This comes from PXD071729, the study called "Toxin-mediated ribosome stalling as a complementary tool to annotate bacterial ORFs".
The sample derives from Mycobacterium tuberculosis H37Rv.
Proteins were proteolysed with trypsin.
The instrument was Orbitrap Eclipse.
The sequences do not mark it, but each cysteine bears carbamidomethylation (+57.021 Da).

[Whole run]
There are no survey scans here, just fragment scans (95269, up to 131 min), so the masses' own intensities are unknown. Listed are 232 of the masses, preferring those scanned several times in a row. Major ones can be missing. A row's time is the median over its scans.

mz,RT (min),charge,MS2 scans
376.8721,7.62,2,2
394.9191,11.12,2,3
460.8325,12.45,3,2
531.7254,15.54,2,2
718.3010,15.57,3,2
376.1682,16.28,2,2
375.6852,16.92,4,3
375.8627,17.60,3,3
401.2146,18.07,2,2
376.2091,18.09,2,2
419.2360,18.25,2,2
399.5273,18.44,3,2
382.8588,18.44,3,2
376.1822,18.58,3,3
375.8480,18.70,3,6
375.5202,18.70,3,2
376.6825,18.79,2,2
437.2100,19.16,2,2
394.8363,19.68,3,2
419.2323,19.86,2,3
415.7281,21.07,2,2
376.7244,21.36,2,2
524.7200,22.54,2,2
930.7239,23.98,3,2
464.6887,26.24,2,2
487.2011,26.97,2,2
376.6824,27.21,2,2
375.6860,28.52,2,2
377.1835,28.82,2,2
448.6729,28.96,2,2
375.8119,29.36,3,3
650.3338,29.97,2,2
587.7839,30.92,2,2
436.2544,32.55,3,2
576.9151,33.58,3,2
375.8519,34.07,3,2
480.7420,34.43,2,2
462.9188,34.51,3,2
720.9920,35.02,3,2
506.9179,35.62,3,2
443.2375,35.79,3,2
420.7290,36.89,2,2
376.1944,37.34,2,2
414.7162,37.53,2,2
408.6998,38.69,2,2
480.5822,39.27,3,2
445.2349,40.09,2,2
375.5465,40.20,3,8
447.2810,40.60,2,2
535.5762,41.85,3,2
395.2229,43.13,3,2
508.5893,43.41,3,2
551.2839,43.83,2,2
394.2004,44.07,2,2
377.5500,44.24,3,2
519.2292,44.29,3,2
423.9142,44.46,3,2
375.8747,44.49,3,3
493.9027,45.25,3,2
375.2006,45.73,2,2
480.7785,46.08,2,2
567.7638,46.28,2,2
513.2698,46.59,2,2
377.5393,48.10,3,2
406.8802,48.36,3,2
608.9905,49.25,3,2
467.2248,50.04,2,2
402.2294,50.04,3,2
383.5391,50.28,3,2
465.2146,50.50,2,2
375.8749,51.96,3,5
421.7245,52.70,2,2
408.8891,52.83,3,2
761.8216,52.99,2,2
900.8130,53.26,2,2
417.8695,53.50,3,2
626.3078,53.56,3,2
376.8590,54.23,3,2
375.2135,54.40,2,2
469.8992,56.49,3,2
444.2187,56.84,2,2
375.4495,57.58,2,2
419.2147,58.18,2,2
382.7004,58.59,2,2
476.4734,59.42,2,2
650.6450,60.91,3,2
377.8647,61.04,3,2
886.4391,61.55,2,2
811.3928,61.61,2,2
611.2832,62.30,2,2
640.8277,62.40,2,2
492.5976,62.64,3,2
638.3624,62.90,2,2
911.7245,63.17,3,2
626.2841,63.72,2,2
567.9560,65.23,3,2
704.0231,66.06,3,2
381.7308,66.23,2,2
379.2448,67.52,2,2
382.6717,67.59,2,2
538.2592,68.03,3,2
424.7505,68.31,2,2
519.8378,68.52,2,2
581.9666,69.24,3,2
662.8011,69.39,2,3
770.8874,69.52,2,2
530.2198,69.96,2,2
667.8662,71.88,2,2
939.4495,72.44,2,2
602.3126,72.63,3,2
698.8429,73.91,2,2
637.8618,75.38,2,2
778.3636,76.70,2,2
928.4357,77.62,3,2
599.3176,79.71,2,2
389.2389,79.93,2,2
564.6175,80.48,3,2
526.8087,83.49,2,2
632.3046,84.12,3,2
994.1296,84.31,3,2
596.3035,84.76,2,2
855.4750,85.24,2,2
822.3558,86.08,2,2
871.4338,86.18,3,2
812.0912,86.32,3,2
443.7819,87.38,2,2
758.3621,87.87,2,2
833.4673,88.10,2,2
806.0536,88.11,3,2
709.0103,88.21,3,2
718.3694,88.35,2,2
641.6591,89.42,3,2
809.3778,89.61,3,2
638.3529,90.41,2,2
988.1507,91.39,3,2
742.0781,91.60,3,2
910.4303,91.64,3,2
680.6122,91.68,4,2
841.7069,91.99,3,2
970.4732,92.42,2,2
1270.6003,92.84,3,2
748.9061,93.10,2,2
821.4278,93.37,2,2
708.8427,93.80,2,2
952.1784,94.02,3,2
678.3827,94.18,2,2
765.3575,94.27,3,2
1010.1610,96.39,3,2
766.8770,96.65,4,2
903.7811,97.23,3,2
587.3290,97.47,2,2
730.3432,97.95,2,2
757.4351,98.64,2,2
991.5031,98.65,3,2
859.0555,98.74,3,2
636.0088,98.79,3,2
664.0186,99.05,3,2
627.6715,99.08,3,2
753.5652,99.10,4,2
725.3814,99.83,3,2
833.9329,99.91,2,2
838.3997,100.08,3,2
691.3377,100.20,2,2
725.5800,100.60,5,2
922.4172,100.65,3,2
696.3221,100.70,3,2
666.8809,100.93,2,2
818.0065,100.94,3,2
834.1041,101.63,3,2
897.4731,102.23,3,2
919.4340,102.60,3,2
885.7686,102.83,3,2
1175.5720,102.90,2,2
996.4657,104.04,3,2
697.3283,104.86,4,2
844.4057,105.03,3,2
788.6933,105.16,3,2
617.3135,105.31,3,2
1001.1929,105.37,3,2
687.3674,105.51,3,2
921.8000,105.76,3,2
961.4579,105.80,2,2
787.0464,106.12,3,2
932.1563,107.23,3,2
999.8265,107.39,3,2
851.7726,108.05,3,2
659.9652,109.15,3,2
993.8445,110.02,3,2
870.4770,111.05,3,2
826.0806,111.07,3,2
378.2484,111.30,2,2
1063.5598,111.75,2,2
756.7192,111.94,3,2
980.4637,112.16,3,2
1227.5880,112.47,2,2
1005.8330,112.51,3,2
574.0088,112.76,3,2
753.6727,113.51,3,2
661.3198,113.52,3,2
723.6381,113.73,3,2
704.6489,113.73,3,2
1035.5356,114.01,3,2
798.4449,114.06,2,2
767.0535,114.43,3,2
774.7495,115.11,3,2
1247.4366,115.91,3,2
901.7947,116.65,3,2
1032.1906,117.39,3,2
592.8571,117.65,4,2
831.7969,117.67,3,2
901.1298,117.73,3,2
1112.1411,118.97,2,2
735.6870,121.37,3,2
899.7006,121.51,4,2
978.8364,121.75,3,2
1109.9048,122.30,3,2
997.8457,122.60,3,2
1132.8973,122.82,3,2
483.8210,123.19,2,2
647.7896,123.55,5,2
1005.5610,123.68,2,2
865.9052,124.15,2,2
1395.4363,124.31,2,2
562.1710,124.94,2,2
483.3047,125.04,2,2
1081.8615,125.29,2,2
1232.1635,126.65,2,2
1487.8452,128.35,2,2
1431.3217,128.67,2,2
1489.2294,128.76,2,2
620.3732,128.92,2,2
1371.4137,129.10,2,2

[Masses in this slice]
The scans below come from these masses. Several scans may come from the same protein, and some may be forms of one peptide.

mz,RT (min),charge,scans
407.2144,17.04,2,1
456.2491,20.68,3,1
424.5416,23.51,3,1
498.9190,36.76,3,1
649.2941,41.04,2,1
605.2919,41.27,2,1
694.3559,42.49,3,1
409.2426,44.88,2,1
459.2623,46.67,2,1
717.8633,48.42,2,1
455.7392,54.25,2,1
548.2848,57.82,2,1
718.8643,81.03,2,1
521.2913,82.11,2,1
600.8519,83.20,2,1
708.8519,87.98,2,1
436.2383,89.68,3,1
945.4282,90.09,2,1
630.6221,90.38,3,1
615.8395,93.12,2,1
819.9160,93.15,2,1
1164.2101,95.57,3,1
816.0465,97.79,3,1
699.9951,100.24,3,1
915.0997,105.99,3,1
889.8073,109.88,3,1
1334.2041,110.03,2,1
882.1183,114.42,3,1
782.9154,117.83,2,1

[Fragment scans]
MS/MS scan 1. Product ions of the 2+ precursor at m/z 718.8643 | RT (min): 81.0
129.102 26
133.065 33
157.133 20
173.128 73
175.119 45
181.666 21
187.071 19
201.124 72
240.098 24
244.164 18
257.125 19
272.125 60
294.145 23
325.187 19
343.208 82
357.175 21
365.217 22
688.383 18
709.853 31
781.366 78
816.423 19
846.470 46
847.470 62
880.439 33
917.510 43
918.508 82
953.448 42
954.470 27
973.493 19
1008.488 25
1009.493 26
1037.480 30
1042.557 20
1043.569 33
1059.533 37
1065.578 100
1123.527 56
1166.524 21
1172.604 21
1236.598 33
Proposed sequence: TVLDQVSM(+15.99)GFPAR
Match confidence: 99%
Not ruled out: none in contention
Fragment annotation:
* 343.208 = y3
* 781.366 = y7
* 173.128 = a2
* 201.124 = b2
* 1123.527 = y10
* 175.119 = y1
* 880.439 = y8
* 1236.598 = y11
* 709.853 = precursor-H2O++
* 1009.493 = y9 isotope
* 1008.488 = y9
* 1172.604 = y11-CH4SO
* 357.175 = int. LDQ

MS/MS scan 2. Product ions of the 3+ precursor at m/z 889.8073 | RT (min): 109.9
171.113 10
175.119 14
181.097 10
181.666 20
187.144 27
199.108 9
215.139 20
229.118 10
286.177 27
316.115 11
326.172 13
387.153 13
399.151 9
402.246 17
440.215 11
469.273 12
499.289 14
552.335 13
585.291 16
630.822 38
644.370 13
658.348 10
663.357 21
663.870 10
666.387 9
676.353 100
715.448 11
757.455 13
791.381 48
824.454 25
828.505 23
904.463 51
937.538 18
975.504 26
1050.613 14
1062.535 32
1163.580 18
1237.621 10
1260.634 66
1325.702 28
Proposed sequence: TLAVNPEVLLLDEPTSALDPTTTEK
Match confidence: 99%
Not ruled out: none in contention
Fragment annotation:
* 676.353 = y6
* 1260.634 = y12
* 904.463 = y8
* 791.381 = y7
* 630.822 = y12++
* 1062.535 = y10
* 286.177 = b3
* 187.144 = a2
* 975.504 = y9
* 824.454 = b8
* 215.139 = b2
* 1163.580 = y11
* 937.538 = b9
* 585.291 = int. PTSALD
* 499.289 = b5
* 1050.613 = b10
* 326.172 = int. PEV
* 440.215 = int. VNPE
* 181.097 = int. PT-H2O
* 658.348 = y6-H2O
* 171.113 = int. AV
* 229.118 = int. EV
* 199.108 = int. PT

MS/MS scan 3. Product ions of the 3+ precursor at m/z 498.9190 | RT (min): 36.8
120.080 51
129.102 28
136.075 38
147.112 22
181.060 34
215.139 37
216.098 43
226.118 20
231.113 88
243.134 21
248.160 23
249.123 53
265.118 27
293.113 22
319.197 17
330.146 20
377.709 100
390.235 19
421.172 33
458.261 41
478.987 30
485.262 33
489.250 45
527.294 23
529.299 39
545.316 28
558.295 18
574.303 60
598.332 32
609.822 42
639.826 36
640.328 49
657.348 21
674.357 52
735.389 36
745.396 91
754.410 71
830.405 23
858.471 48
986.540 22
Proposed sequence: EFAGLNQHAHAATK
Match confidence: 99%
Not ruled out: none in contention
Fragment annotation:
* 574.303 = y11++
* 249.123 = a2
* 120.080 = Imm-F
* 489.250 = y9++
* 609.822 = y12++
* 735.389 = y7
* 598.332 = y6
* 129.102 = y1-H2O
* 527.294 = y5
* 248.160 = y2
* 147.112 = y1
* 330.146 = b3-H2O
* 390.235 = y4
* 319.197 = y3
Likely interfering peptide: SQYEQLAEQNRK [z=3] - b2 216.098, y4 545.316, y5 674.357, y6 745.396, y8 986.540

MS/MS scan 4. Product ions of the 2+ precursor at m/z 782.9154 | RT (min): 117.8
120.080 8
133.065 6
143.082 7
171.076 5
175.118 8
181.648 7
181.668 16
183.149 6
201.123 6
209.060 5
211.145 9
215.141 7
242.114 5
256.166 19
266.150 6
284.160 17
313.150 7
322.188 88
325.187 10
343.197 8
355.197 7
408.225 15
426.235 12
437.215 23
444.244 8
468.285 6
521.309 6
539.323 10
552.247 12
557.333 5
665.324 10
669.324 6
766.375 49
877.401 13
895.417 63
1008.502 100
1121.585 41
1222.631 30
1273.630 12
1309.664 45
Proposed sequence: AAISTLLETLDDFR
Match confidence: 99%
Not ruled out: none in contention
Fragment annotation:
* 1008.502 = y8
* 322.188 = y2
* 895.417 = y7
* 766.375 = y6
* 1309.664 = y11
* 1121.585 = y9
* 1222.631 = y10
* 437.215 = y3
* 256.166 = b3
* 877.401 = y7-H2O
* 426.235 = b5-H2O
* 552.247 = y4
* 539.323 = b6-H2O
* 325.187 = b4-H2O
* 665.324 = y5
* 444.244 = b5
* 175.118 = y1
* 120.080 = Imm-F
* 343.197 = b4
* 143.082 = b2
* 215.141 = int. TL
* 201.123 = int. IS
* 557.333 = b6

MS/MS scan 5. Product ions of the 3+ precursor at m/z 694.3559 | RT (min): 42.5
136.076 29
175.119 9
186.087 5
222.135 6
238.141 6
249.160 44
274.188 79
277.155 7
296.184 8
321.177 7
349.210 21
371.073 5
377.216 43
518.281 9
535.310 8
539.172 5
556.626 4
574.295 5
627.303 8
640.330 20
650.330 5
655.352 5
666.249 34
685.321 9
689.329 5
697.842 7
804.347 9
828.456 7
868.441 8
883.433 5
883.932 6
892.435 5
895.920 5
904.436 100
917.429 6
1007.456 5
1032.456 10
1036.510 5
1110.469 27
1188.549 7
Proposed sequence: GQLDDSRPGNGRPVTAADVR
Match confidence: 90%
Not ruled out: none in contention
Fragment annotation:
* 904.436 = b18++
* 274.188 = y2
* 175.119 = y1
* 627.303 = b12++
* 828.456 = y8
* 883.932 = y17-NH3++ isotope
* 895.920 = b18-NH3++
* 186.087 = b2
* 655.352 = y13++
* 883.433 = y17-NH3++

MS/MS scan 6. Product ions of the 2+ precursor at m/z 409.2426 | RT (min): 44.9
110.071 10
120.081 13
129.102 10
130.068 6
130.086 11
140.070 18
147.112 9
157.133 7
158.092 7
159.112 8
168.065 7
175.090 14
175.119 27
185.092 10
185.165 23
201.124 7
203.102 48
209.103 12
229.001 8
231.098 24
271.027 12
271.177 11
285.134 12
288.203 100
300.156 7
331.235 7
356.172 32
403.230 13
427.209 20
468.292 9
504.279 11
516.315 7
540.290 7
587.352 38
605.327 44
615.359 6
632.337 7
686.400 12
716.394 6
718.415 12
Proposed sequence: VLTSELR
Match confidence: 99%
Not ruled out: none in contention
Fragment annotation:
* 288.203 = y2
* 605.327 = y5
* 175.119 = y1
* 185.165 = a2
* 718.415 = y6
* 504.279 = y4
* 271.177 = y2-NH3
* 158.092 = y1-NH3

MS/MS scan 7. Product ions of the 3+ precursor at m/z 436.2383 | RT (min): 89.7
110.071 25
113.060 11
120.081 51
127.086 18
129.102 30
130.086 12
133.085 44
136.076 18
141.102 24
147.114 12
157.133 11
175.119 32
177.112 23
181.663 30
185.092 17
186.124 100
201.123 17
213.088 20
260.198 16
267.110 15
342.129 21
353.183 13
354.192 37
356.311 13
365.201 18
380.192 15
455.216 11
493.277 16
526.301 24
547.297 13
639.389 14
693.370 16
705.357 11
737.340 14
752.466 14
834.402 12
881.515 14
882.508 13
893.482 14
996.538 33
Proposed sequence: NVPDELLHELK
Match confidence: 99%
Not ruled out: none in contention
Fragment annotation:
* 186.124 = a2
* 996.538 = y8
* 129.102 = y1-H2O
* 110.071 = Imm-H
* 526.301 = y4
* 342.129 = int. PDE
* 365.201 = y9+++
* 493.277 = int. ELLH
* 260.198 = y2
* 380.192 = int. LHE
* 752.466 = y6
* 881.515 = y7
* 639.389 = y5
* 547.297 = y9++
* 147.114 = y1
* 130.086 = y1-NH3
* 455.216 = int. PDEL
* 705.357 = int. PDELLH

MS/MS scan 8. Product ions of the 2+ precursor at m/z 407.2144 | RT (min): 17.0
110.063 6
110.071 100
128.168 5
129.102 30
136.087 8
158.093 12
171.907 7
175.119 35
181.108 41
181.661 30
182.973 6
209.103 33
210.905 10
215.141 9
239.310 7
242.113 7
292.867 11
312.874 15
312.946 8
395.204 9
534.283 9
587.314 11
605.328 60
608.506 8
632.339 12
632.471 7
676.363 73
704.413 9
Proposed sequence: HASTLER
Match confidence: 85%
Not ruled out: none in contention
Fragment annotation:
* 110.071 = Imm-H
* 676.363 = y6
* 605.328 = y5
* 181.108 = a2
* 175.119 = y1
* 209.103 = b2
* 158.093 = y1-NH3
* 587.314 = y5-H2O
* 215.141 = int. TL

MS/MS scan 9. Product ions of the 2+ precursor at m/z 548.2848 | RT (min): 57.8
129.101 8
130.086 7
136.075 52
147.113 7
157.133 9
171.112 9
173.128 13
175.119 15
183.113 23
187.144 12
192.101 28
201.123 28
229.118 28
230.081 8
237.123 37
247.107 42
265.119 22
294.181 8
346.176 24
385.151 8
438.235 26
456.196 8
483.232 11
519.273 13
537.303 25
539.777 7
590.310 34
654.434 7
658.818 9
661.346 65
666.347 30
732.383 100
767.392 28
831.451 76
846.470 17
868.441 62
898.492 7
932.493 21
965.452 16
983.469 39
Proposed sequence: YTVAAACALR
Match confidence: 99%
Not ruled out: none in contention
Fragment annotation:
* 732.383 = y7
* 831.451 = y8
* 661.346 = y6
* 136.075 = Imm-Y
* 247.107 = b2-H2O
* 237.123 = a2
* 590.310 = y5
* 201.123 = int. TV
* 346.176 = b3-H2O
* 183.113 = int. TV-H2O
* 265.119 = b2
* 932.493 = y9
* 175.119 = y1
* 519.273 = y4
* 173.128 = int. TV-CO
* 171.112 = int. VA
* 539.777 = precursor-NH3++
Likely interfering peptide: LDTTEVGSFK [z=2] - y1 147.113, b2 229.118, y2 294.181, y4 438.235, y5 537.303, y6 666.347, y7 767.392, y8 868.441, y9 983.469

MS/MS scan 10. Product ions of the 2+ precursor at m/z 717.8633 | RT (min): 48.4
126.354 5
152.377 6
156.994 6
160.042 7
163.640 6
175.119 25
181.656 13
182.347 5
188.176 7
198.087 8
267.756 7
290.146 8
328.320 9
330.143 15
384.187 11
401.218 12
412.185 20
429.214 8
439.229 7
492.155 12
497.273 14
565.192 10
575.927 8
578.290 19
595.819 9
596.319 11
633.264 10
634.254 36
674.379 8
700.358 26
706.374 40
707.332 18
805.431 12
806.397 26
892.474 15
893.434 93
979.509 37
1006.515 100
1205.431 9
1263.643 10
Proposed sequence: GSANVISVESQSTR
Match confidence: 99%
Not ruled out: none in contention
Fragment annotation:
* 1006.515 = y9
* 893.434 = y8
* 806.397 = y7
* 175.119 = y1
* 412.185 = b5-NH3
* 578.290 = y5
* 707.332 = y6
* 330.143 = b4
* 429.214 = b5
* 198.087 = b3-H2O

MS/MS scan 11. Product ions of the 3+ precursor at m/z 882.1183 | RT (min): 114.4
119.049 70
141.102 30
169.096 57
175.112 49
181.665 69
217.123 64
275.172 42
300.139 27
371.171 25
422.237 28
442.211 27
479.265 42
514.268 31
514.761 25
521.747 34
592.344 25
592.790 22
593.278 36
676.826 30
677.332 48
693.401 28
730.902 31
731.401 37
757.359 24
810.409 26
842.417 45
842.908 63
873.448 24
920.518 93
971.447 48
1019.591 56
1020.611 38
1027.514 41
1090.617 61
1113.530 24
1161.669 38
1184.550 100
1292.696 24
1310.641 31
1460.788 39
Proposed sequence: LGGQSGAADVDAAAPAMAAVNLTLGFAGK
Match confidence: 99%
Not ruled out: none in contention
Fragment annotation:
* 1184.550 = b14
* 920.518 = y9
* 1090.617 = y11
* 169.096 = int. AP
* 1019.591 = y10
* 971.447 = b11
* 275.172 = y3
* 479.265 = y5
* 1460.788 = y15
* 1161.669 = y12
* 731.401 = y15++ isotope
* 730.902 = y15++
* 141.102 = int. AP-CO
* 693.401 = y7
* 422.237 = y4
* 442.211 = int. PAMAA
* 300.139 = int. PAM
* 592.344 = y6
* 757.359 = b9
* 1113.530 = b13
* 1292.696 = y13

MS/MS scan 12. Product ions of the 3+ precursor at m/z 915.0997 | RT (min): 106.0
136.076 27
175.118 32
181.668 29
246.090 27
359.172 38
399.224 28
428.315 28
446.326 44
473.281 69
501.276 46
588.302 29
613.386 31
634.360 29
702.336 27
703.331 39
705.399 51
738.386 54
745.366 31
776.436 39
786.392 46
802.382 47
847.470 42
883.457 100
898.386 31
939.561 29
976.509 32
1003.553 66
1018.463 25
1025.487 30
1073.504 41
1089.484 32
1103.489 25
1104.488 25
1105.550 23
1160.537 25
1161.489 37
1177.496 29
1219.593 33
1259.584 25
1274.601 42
Proposed sequence: QAGVAGGCMTAVYNAANEEAAAAFLAGR picked at isotope +2
Match confidence: 90%
Not ruled out: none in contention
Fragment annotation:
* 705.399 = y7
* 847.470 = y9
* 776.436 = y8
* 1219.593 = y12
* 175.118 = y1
* 976.509 = y10
* 634.360 = y6
* 136.076 = Imm-Y
* 1104.488 = b12 isotope
* 1103.489 = b12
* 1105.550 = y11

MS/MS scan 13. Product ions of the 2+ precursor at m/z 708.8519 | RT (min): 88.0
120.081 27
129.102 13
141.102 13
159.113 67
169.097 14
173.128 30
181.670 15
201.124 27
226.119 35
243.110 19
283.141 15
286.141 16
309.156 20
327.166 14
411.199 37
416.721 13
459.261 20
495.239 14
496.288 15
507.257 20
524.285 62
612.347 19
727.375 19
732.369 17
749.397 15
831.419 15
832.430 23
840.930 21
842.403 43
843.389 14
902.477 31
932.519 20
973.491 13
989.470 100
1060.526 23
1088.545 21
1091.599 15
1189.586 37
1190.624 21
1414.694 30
Proposed sequence: DLGASAAELVDEAR
Match confidence: 90%
Not ruled out: none in contention
Fragment annotation:
* 201.124 = a2
* 1060.526 = y10
* 286.141 = b3
* 831.419 = y7
* 973.491 = y9

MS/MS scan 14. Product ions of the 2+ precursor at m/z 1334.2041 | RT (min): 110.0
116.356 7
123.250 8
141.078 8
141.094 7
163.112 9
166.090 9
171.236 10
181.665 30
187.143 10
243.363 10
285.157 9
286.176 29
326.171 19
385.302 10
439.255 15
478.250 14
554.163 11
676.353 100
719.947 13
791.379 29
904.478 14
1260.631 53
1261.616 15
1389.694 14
The same neutral mass as scan 2, in a different charge state and at about the same time. Shared peaks include that scan's b3, y6, y7 and y12.
Proposed sequence: TLAVNPEVLLLDEPTSALDPTTTEK
Match confidence: 90%
Not ruled out: none in contention
Fragment annotation:
* 676.353 = y6
* 1260.631 = y12
* 791.379 = y7
* 286.176 = b3
* 326.171 = int. PEV
* 439.255 = int. PEVL
* 478.250 = y4
* 1389.694 = y13
* 187.143 = a2
* 285.157 = int. AVN

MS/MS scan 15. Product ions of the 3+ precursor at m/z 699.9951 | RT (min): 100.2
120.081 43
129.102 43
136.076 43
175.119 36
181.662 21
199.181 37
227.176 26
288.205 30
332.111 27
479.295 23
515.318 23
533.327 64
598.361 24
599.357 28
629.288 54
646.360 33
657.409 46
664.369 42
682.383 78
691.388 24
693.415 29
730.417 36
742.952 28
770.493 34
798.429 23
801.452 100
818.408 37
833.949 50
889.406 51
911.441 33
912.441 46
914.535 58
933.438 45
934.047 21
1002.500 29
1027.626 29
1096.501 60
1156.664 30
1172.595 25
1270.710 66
Proposed sequence: HGWTFPYLYDETQDVAR
Match confidence: 90%
Not ruled out: none in contention
Fragment annotation:
* 1096.501 = y9
* 629.288 = b5
* 889.406 = b7
* 933.438 = y8
* 136.076 = Imm-Y
* 120.081 = Imm-F
* 818.408 = y7
* 175.119 = y1
* 1002.500 = b8

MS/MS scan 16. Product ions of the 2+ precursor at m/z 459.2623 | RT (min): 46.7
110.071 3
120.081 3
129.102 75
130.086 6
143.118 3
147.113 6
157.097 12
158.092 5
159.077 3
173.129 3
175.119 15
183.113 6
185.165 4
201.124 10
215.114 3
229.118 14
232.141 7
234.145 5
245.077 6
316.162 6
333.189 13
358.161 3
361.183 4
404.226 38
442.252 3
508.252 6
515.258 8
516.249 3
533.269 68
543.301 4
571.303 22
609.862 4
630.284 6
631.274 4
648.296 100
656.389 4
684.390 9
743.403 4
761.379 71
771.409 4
Proposed sequence: RVWELSK
Match confidence: 65%
Not ruled out: none in contention
Fragment annotation:
* 129.102 = y1-H2O
* 571.303 = b4
* 684.390 = b5
* 130.086 = y1-NH3
* 147.113 = y1
* 234.145 = y2
* 743.403 = y6-H2O
* 543.301 = a4
* 656.389 = a5
* 771.409 = b6
* 442.252 = b3
Likely interfering peptide: GVLDEATGR [z=2] - b2 157.097, y1 175.119, y2 232.141, y3 333.189, y4 404.226, y5 533.269, y6 648.296, y7 761.379

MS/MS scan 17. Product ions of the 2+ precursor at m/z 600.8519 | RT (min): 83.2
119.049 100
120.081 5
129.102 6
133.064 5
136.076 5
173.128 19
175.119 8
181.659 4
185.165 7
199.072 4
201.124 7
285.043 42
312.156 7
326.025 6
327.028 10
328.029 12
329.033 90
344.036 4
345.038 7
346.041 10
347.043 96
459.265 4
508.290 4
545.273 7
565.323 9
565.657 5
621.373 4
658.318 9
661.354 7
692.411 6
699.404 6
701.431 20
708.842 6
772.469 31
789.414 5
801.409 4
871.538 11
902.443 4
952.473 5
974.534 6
Proposed sequence: ESLVAGGSLVLR
Match confidence: 90%
Not ruled out: none in contention
Fragment annotation:
* 772.469 = y8
* 701.431 = y7
* 871.538 = y9
* 175.119 = y1
* 312.156 = b3-H2O
* 199.072 = b2-H2O

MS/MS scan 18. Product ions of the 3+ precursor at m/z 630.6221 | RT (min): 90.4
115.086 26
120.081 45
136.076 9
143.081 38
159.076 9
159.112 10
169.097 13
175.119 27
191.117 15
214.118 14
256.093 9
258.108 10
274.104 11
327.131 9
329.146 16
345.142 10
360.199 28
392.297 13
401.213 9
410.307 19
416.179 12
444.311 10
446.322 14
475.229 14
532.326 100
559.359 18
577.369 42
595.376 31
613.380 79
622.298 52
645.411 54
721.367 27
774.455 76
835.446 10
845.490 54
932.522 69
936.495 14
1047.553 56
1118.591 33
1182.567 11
Proposed sequence: AFSAACTPDTFVFDGQR
Match confidence: 90%
Not ruled out: none in contention
Fragment annotation:
* 622.298 = y5
* 120.081 = Imm-F
* 360.199 = y3
* 175.119 = y1
* 721.367 = y6
* 191.117 = a2
* 475.229 = y4
Likely interfering peptide: AAADSAELPLFR [z=2] - b2 143.081, b3 214.118, b4 329.146, b5 416.179, y4 532.326, y5 645.411, y6 774.455, y7 845.490, y8 932.522, y9 1047.553, y10 1118.591

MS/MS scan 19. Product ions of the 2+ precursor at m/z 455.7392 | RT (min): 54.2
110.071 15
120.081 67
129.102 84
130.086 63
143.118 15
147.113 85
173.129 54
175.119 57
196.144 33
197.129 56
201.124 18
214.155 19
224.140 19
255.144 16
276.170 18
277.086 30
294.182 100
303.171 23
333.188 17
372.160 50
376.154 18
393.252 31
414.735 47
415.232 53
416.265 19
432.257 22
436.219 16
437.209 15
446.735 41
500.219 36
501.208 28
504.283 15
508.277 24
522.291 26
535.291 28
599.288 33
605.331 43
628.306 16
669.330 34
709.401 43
Proposed sequence: QLM(+15.99)EVFK
Match confidence: 99%
Not ruled out: none in contention
Fragment annotation:
* 294.182 = y2
* 147.113 = y1
* 129.102 = y1-H2O
* 120.081 = Imm-F
* 130.086 = y1-NH3
* 372.160 = b3-NH3
* 605.331 = y5-CH4SO
* 446.735 = precursor-H2O++
* 500.219 = b4-H2O
* 669.330 = y5
* 599.288 = b5-H2O
* 393.252 = y3
* 277.086 = int. M(+15.99)E
* 501.208 = b4-NH3
* 522.291 = y4
* 224.140 = b2-H2O
* 214.155 = a2
* 276.170 = y2-H2O
* 376.154 = int. M(+15.99)EV
* 504.283 = y4-H2O

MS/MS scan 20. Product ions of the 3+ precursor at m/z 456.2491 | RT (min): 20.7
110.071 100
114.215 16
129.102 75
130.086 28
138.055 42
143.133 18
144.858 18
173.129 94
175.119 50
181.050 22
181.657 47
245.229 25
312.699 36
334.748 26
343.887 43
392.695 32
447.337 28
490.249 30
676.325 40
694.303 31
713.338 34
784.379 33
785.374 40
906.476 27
Proposed sequence: no reliable match

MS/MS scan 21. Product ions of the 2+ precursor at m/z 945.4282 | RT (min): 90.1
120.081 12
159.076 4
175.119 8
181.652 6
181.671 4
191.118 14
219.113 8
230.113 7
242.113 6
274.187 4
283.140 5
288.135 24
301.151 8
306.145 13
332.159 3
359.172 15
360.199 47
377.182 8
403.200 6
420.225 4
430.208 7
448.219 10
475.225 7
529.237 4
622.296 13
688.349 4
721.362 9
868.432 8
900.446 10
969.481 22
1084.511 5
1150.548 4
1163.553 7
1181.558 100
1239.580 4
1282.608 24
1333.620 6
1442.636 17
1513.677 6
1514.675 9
Same neutral mass as scan 18, in a different charge state and at about the same time. Shared peaks include scan 18's y1, y3, y4, y5 and y6.
Proposed sequence: AFSAACTPDTFVFDGQR
Match confidence: 99%
Not ruled out: none in contention
Fragment annotation:
* 1181.558 = y10
* 360.199 = y3
* 1282.608 = y11
* 288.135 = b3-H2O
* 969.481 = y8
* 1442.636 = y12
* 359.172 = b4-H2O
* 191.118 = a2
* 622.296 = y5
* 306.145 = b3
* 120.081 = Imm-F
* 448.219 = b5
* 721.362 = y6
* 1514.675 = y13 isotope
* 175.119 = y1
* 219.113 = b2
* 377.182 = b4
* 868.432 = y7
* 230.113 = int. SAA
* 1163.553 = y10-H2O
* 430.208 = b5-H2O
* 475.225 = y4
* 1513.677 = y13
* 1084.511 = y9
* 420.225 = a5
* 159.076 = int. SA

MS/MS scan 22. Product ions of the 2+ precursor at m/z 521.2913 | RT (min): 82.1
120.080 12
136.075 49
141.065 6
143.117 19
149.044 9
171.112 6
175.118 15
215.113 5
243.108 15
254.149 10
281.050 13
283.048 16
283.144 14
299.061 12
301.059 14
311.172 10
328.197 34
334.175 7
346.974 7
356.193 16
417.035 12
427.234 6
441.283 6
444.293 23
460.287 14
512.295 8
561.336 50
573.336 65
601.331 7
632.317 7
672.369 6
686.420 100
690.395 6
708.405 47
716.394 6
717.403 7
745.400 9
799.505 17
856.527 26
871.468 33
Proposed sequence: GLYFTTIAR
Match confidence: 99%
Not ruled out: none in contention
Fragment annotation:
* 561.336 = y5
* 136.075 = Imm-Y
* 708.405 = y6
* 871.468 = y7
* 143.117 = a2
* 175.118 = y1
* 460.287 = y4
* 120.080 = Imm-F
* 334.175 = b3
* 427.234 = y7-H2O++
* 171.112 = b2
* 690.395 = y6-H2O
Likely interfering peptide: GGAGLIEAVVR [z=2] - b4 243.108, b5 356.193, y4 444.293, y5 573.336, y6 686.420, y7 799.505, y8 856.527

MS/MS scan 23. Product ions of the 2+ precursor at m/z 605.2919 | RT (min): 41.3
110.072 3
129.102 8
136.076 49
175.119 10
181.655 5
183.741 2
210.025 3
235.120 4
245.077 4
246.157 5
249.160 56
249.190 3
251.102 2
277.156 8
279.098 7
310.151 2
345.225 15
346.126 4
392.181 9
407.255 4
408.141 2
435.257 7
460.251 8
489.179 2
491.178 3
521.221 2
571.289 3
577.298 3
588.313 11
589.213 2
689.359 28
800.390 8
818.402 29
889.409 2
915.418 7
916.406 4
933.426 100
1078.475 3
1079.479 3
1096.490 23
Relative to scan 15, this peptide measures about 888.39 Da lighter. Shared peaks include that scan's y1, y7, y8 and y9.
Proposed sequence: LYDETQDVAR
Match confidence: 99%
Not ruled out: none in contention
Fragment annotation:
* 933.426 = y8
* 249.160 = a2
* 136.076 = Imm-Y
* 818.402 = y7
* 689.359 = y6
* 1096.490 = y9
* 345.225 = y3
* 588.313 = y5
* 175.119 = y1
* 392.181 = b3
* 460.251 = y4
* 277.156 = b2
* 800.390 = y7-H2O
* 915.418 = y8-H2O
* 279.098 = int. YD
* 246.157 = y2
* 916.406 = y8-NH3
* 245.077 = int. DE
* 346.126 = int. DET
* 1079.479 = y9-H2O isotope
* 571.289 = y5-NH3
* 1078.475 = y9-H2O
* 521.221 = b4
* 251.102 = int. YD-CO
* 408.141 = int. YDE

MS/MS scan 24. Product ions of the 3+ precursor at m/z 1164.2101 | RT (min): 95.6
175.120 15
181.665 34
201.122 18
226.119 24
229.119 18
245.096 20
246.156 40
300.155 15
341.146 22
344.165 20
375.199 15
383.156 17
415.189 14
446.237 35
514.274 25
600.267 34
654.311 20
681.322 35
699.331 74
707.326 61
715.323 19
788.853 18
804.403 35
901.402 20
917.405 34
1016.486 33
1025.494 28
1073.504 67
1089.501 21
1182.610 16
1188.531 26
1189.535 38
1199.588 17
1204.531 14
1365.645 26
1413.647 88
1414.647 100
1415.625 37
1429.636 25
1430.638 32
Proposed sequence: DLADQGVPM(+15.99)VGISSNDVVTYPQDGPDQMVAEAR
Match confidence: 90%
Not ruled out: none in contention
Fragment annotation:
* 1414.647 = y13 isotope
* 1413.647 = y13
* 699.331 = b7
* 1073.504 = y10
* 707.326 = y13++
* 246.156 = y2
* 1189.535 = y11 isotope
* 804.403 = y7
* 681.322 = b7-H2O
* 446.237 = y4
* 600.267 = b6
* 1016.486 = y9
* 1188.531 = y11
* 226.119 = int. PQ
* 341.146 = int. PQD
* 344.165 = int. VPM(+15.99)
* 245.096 = int. PM(+15.99)
* 229.119 = b2
* 201.122 = a2
* 788.853 = y14++
* 175.120 = y1
* 375.199 = y3
* 300.155 = b3
* 415.189 = b4

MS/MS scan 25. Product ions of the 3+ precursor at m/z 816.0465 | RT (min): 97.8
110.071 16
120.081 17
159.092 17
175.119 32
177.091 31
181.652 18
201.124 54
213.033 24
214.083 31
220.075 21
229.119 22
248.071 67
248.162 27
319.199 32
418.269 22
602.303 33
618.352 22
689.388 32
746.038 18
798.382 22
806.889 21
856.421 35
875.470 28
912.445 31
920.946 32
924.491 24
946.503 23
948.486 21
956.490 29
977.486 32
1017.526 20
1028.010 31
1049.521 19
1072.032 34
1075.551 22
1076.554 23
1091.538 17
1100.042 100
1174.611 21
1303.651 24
Proposed sequence: SCGSTIEVGDHEVEAWAAEVATK
Match confidence: 99%
Not ruled out: none in contention
Fragment annotation:
* 1100.042 = y21++
* 248.071 = b2
* 201.124 = y4-NH3++
* 856.421 = y16++
* 977.486 = y18++
* 319.199 = y3
* 689.388 = y7
* 920.946 = y17++
* 1028.010 = y19++
* 875.470 = y8
* 248.162 = y2
* 1303.651 = y12
* 1076.554 = y10 isotope
* 946.503 = y9
* 618.352 = y6
* 418.269 = y4
* 229.119 = int. EV
* 1075.551 = y10
* 798.382 = y15-NH3++
* 806.889 = y15++
* 220.075 = a2
* 1174.611 = y11
* 159.092 = Imm-W
* 1091.538 = y21-NH3++
* 110.071 = Imm-H

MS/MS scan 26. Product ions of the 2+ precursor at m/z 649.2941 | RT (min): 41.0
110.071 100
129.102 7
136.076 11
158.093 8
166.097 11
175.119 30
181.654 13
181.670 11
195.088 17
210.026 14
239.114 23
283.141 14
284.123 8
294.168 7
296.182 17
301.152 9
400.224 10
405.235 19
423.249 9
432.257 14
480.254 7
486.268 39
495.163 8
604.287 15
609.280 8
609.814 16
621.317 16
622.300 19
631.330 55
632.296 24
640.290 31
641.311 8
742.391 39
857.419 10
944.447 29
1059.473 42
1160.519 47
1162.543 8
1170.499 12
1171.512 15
Proposed sequence: HTDSDYVAAYR
Match confidence: 99%
Not ruled out: none in contention
Fragment annotation:
* 110.071 = Imm-H
* 1160.519 = y10
* 1059.473 = y9
* 742.391 = y6
* 640.290 = precursor-H2O++
* 175.119 = y1
* 944.447 = y8
* 239.114 = b2
* 136.076 = Imm-Y
* 857.419 = y7
* 158.093 = y1-NH3
* 480.254 = y4

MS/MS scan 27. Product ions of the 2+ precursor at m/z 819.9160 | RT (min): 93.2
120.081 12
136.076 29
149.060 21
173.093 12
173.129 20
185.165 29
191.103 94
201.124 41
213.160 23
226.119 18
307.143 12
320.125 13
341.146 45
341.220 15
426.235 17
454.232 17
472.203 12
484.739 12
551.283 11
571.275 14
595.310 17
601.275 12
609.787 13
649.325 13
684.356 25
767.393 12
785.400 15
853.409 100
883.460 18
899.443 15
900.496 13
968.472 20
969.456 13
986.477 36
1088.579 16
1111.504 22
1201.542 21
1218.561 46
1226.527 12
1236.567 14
Proposed sequence: VLQDDLTNSYSLVTA
Match confidence: 99%
Not ruled out: none in contention
Fragment annotation:
* 191.103 = y2
* 1218.561 = b11-H2O
* 201.124 = int. SL
* 986.477 = b9
* 136.076 = Imm-Y
* 185.165 = a2
* 684.356 = b6
* 213.160 = b2
* 968.472 = b9-H2O
* 173.129 = int. SL-CO
* 899.443 = b8
* 341.220 = b3
* 785.400 = b7
* 571.275 = b5
* 1236.567 = b11
* 969.456 = b9-NH3
* 472.203 = int. LQDD
* 767.393 = b7-H2O
* 173.093 = y2-H2O

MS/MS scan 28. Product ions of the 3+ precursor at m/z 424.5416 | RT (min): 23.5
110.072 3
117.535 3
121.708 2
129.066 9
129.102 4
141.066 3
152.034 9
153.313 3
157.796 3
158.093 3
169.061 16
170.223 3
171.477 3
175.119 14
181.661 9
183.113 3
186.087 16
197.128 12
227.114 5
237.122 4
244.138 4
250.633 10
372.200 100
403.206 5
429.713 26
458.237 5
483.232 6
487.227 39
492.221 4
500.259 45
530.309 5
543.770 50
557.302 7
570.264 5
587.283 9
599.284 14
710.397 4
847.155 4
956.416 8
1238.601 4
Relative to scan 5, the neutral mass is about 809.44 Da lighter. Shared peaks include that scan's b2 and y1. Shifted by that mass, divided by the ion's charge: that scan's y13++ to 250.633 (y5++ here).
Proposed sequence: GQLDDSRPGNGR
Match confidence: 99%
Not ruled out: none in contention
Fragment annotation:
* 372.200 = y7++
* 543.770 = y10++
* 500.259 = y5
* 487.227 = y9++
* 429.713 = y8++
* 169.061 = b2-NH3
* 186.087 = b2
* 175.119 = y1
* 599.284 = y11-NH3++
* 250.633 = y5++
* 956.416 = y9-NH3
* 483.232 = y5-NH3
* 403.206 = y4
* 158.093 = a2

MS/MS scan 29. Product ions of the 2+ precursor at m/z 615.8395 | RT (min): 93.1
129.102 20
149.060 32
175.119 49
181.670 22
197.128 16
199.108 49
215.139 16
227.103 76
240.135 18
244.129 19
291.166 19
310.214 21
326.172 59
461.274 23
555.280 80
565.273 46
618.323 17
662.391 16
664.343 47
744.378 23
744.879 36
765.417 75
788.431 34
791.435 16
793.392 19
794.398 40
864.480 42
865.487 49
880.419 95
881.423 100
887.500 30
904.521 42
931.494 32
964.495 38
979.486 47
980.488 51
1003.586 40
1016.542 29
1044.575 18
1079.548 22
Proposed sequence: LTEVGLWDAVK
Match confidence: 90%
Not ruled out: none in contention
Fragment annotation:
* 326.172 = b3-H2O
* 788.431 = y7
* 887.500 = y8
* 1016.542 = y9
* 129.102 = y1-H2O
* 618.323 = y5
* 197.128 = b2-H2O
* 215.139 = b2
Likely interfering peptide: KDPDVPLVVSEVNFER [z=3] - y1 175.119, b2 244.129, b5 555.280, y4 565.273, y5 664.343, b7 765.417, b8 864.480, y7 880.419, y8 979.486

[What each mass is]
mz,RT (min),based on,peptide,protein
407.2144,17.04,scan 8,HASTLER,dxr
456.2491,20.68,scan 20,unlabelled,-
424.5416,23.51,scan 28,GQLDDSRPGNGR,Conserved protein (P71990)
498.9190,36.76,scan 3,EFAGLNQHAHAATK,echA3
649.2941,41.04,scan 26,HTDSDYVAAYR,eccE3
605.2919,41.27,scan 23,LYDETQDVAR,Conserved protein (P71990)
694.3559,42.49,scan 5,GQLDDSRPGNGRPVTAADVR,Conserved protein (P71990)
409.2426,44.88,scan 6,VLTSELR,Conserved protein (O33249)
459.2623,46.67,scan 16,RVWELSK (uncertain),"SERPINC1 of Bos taurus, a contaminant, if the peptide is right"
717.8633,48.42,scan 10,GSANVISVESQSTR,mprB
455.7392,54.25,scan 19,QLM(+15.99)EVFK,"SERPINC1 of Bos taurus, a contaminant"
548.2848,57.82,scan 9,YTVAAACALR,eccE3
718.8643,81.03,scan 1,TVLDQVSM(+15.99)GFPAR,pstB2
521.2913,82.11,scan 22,GLYFTTIAR,eccE3
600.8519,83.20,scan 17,ESLVAGGSLVLR,dxr
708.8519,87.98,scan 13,DLGASAAELVDEAR,vapB12
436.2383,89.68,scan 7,NVPDELLHELK,vapB12
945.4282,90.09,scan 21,AFSAACTPDTFVFDGQR,Conserved protein (P71990)
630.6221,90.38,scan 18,AFSAACTPDTFVFDGQR,Conserved protein (P71990)
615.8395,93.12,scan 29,LTEVGLWDAVK,pstB2
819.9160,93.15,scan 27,VLQDDLTNSYSLVTA,Conserved protein (O33249)
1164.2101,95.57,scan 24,DLADQGVPM(+15.99)VGISSNDVVTYPQDGPDQMVAEAR,Conserved protein (P71990)
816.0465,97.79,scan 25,SCGSTIEVGDHEVEAWAAEVATK,zur
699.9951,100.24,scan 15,HGWTFPYLYDETQDVAR,Conserved protein (P71990)
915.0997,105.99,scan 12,QAGVAGGCMTAVYNAANEEAAAAFLAGR picked at isotope +2,dxr
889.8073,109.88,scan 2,TLAVNPEVLLLDEPTSALDPTTTEK,pstB2
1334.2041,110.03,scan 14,TLAVNPEVLLLDEPTSALDPTTTEK,pstB2
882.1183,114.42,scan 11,LGGQSGAADVDAAAPAMAAVNLTLGFAGK,pstB2
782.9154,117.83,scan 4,AAISTLLETLDDFR,zur

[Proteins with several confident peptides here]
- Scans 1, 2, 11, 14 and 29: 4 peptides of Phosphate import ATP-binding protein PstB 2 (pstB2, P9WQK9). These scans cover residues 6-47, 144-154 and 177-201 of its 276 residues.
- Scans 4 and 25: 2 peptides of Zinc uptake regulation protein (zur, P9WN85). These scans cover residues 13-26 and 87-109 of its 130 residues.
- Scans 5, 15, 18, 21, 23, 24 and 28: 6 peptides of Conserved protein (Rv1732c, P71990). These scans cover residues 63-95, 97-130 and 136-155 of its 182 residues.
- Scans 6 and 27: 2 peptides of Conserved protein (Rv2114, O33249). These scans cover residues 177-183 and 193-207 of its 207 residues.
- Scans 7 and 13: 2 peptides of Putative antitoxin VapB12 (vapB12, P9WJ53). These scans cover residues 9-19 and 60-73 of its 75 residues.
- Scans 8, 12 and 17: 3 peptides of 1-deoxy-D-xylulose 5-phosphate reductoisomerase (dxr, P9WNS1). These scans cover residues 129-140, 314-341 and 406-412 of its 413 residues.
- Scans 9, 22 and 26: 3 peptides of ESX-3 secretion system protein EccE3 (eccE3, P9WJE5). These scans cover residues 54-62, 203-213 and 251-260 of its 331 residues.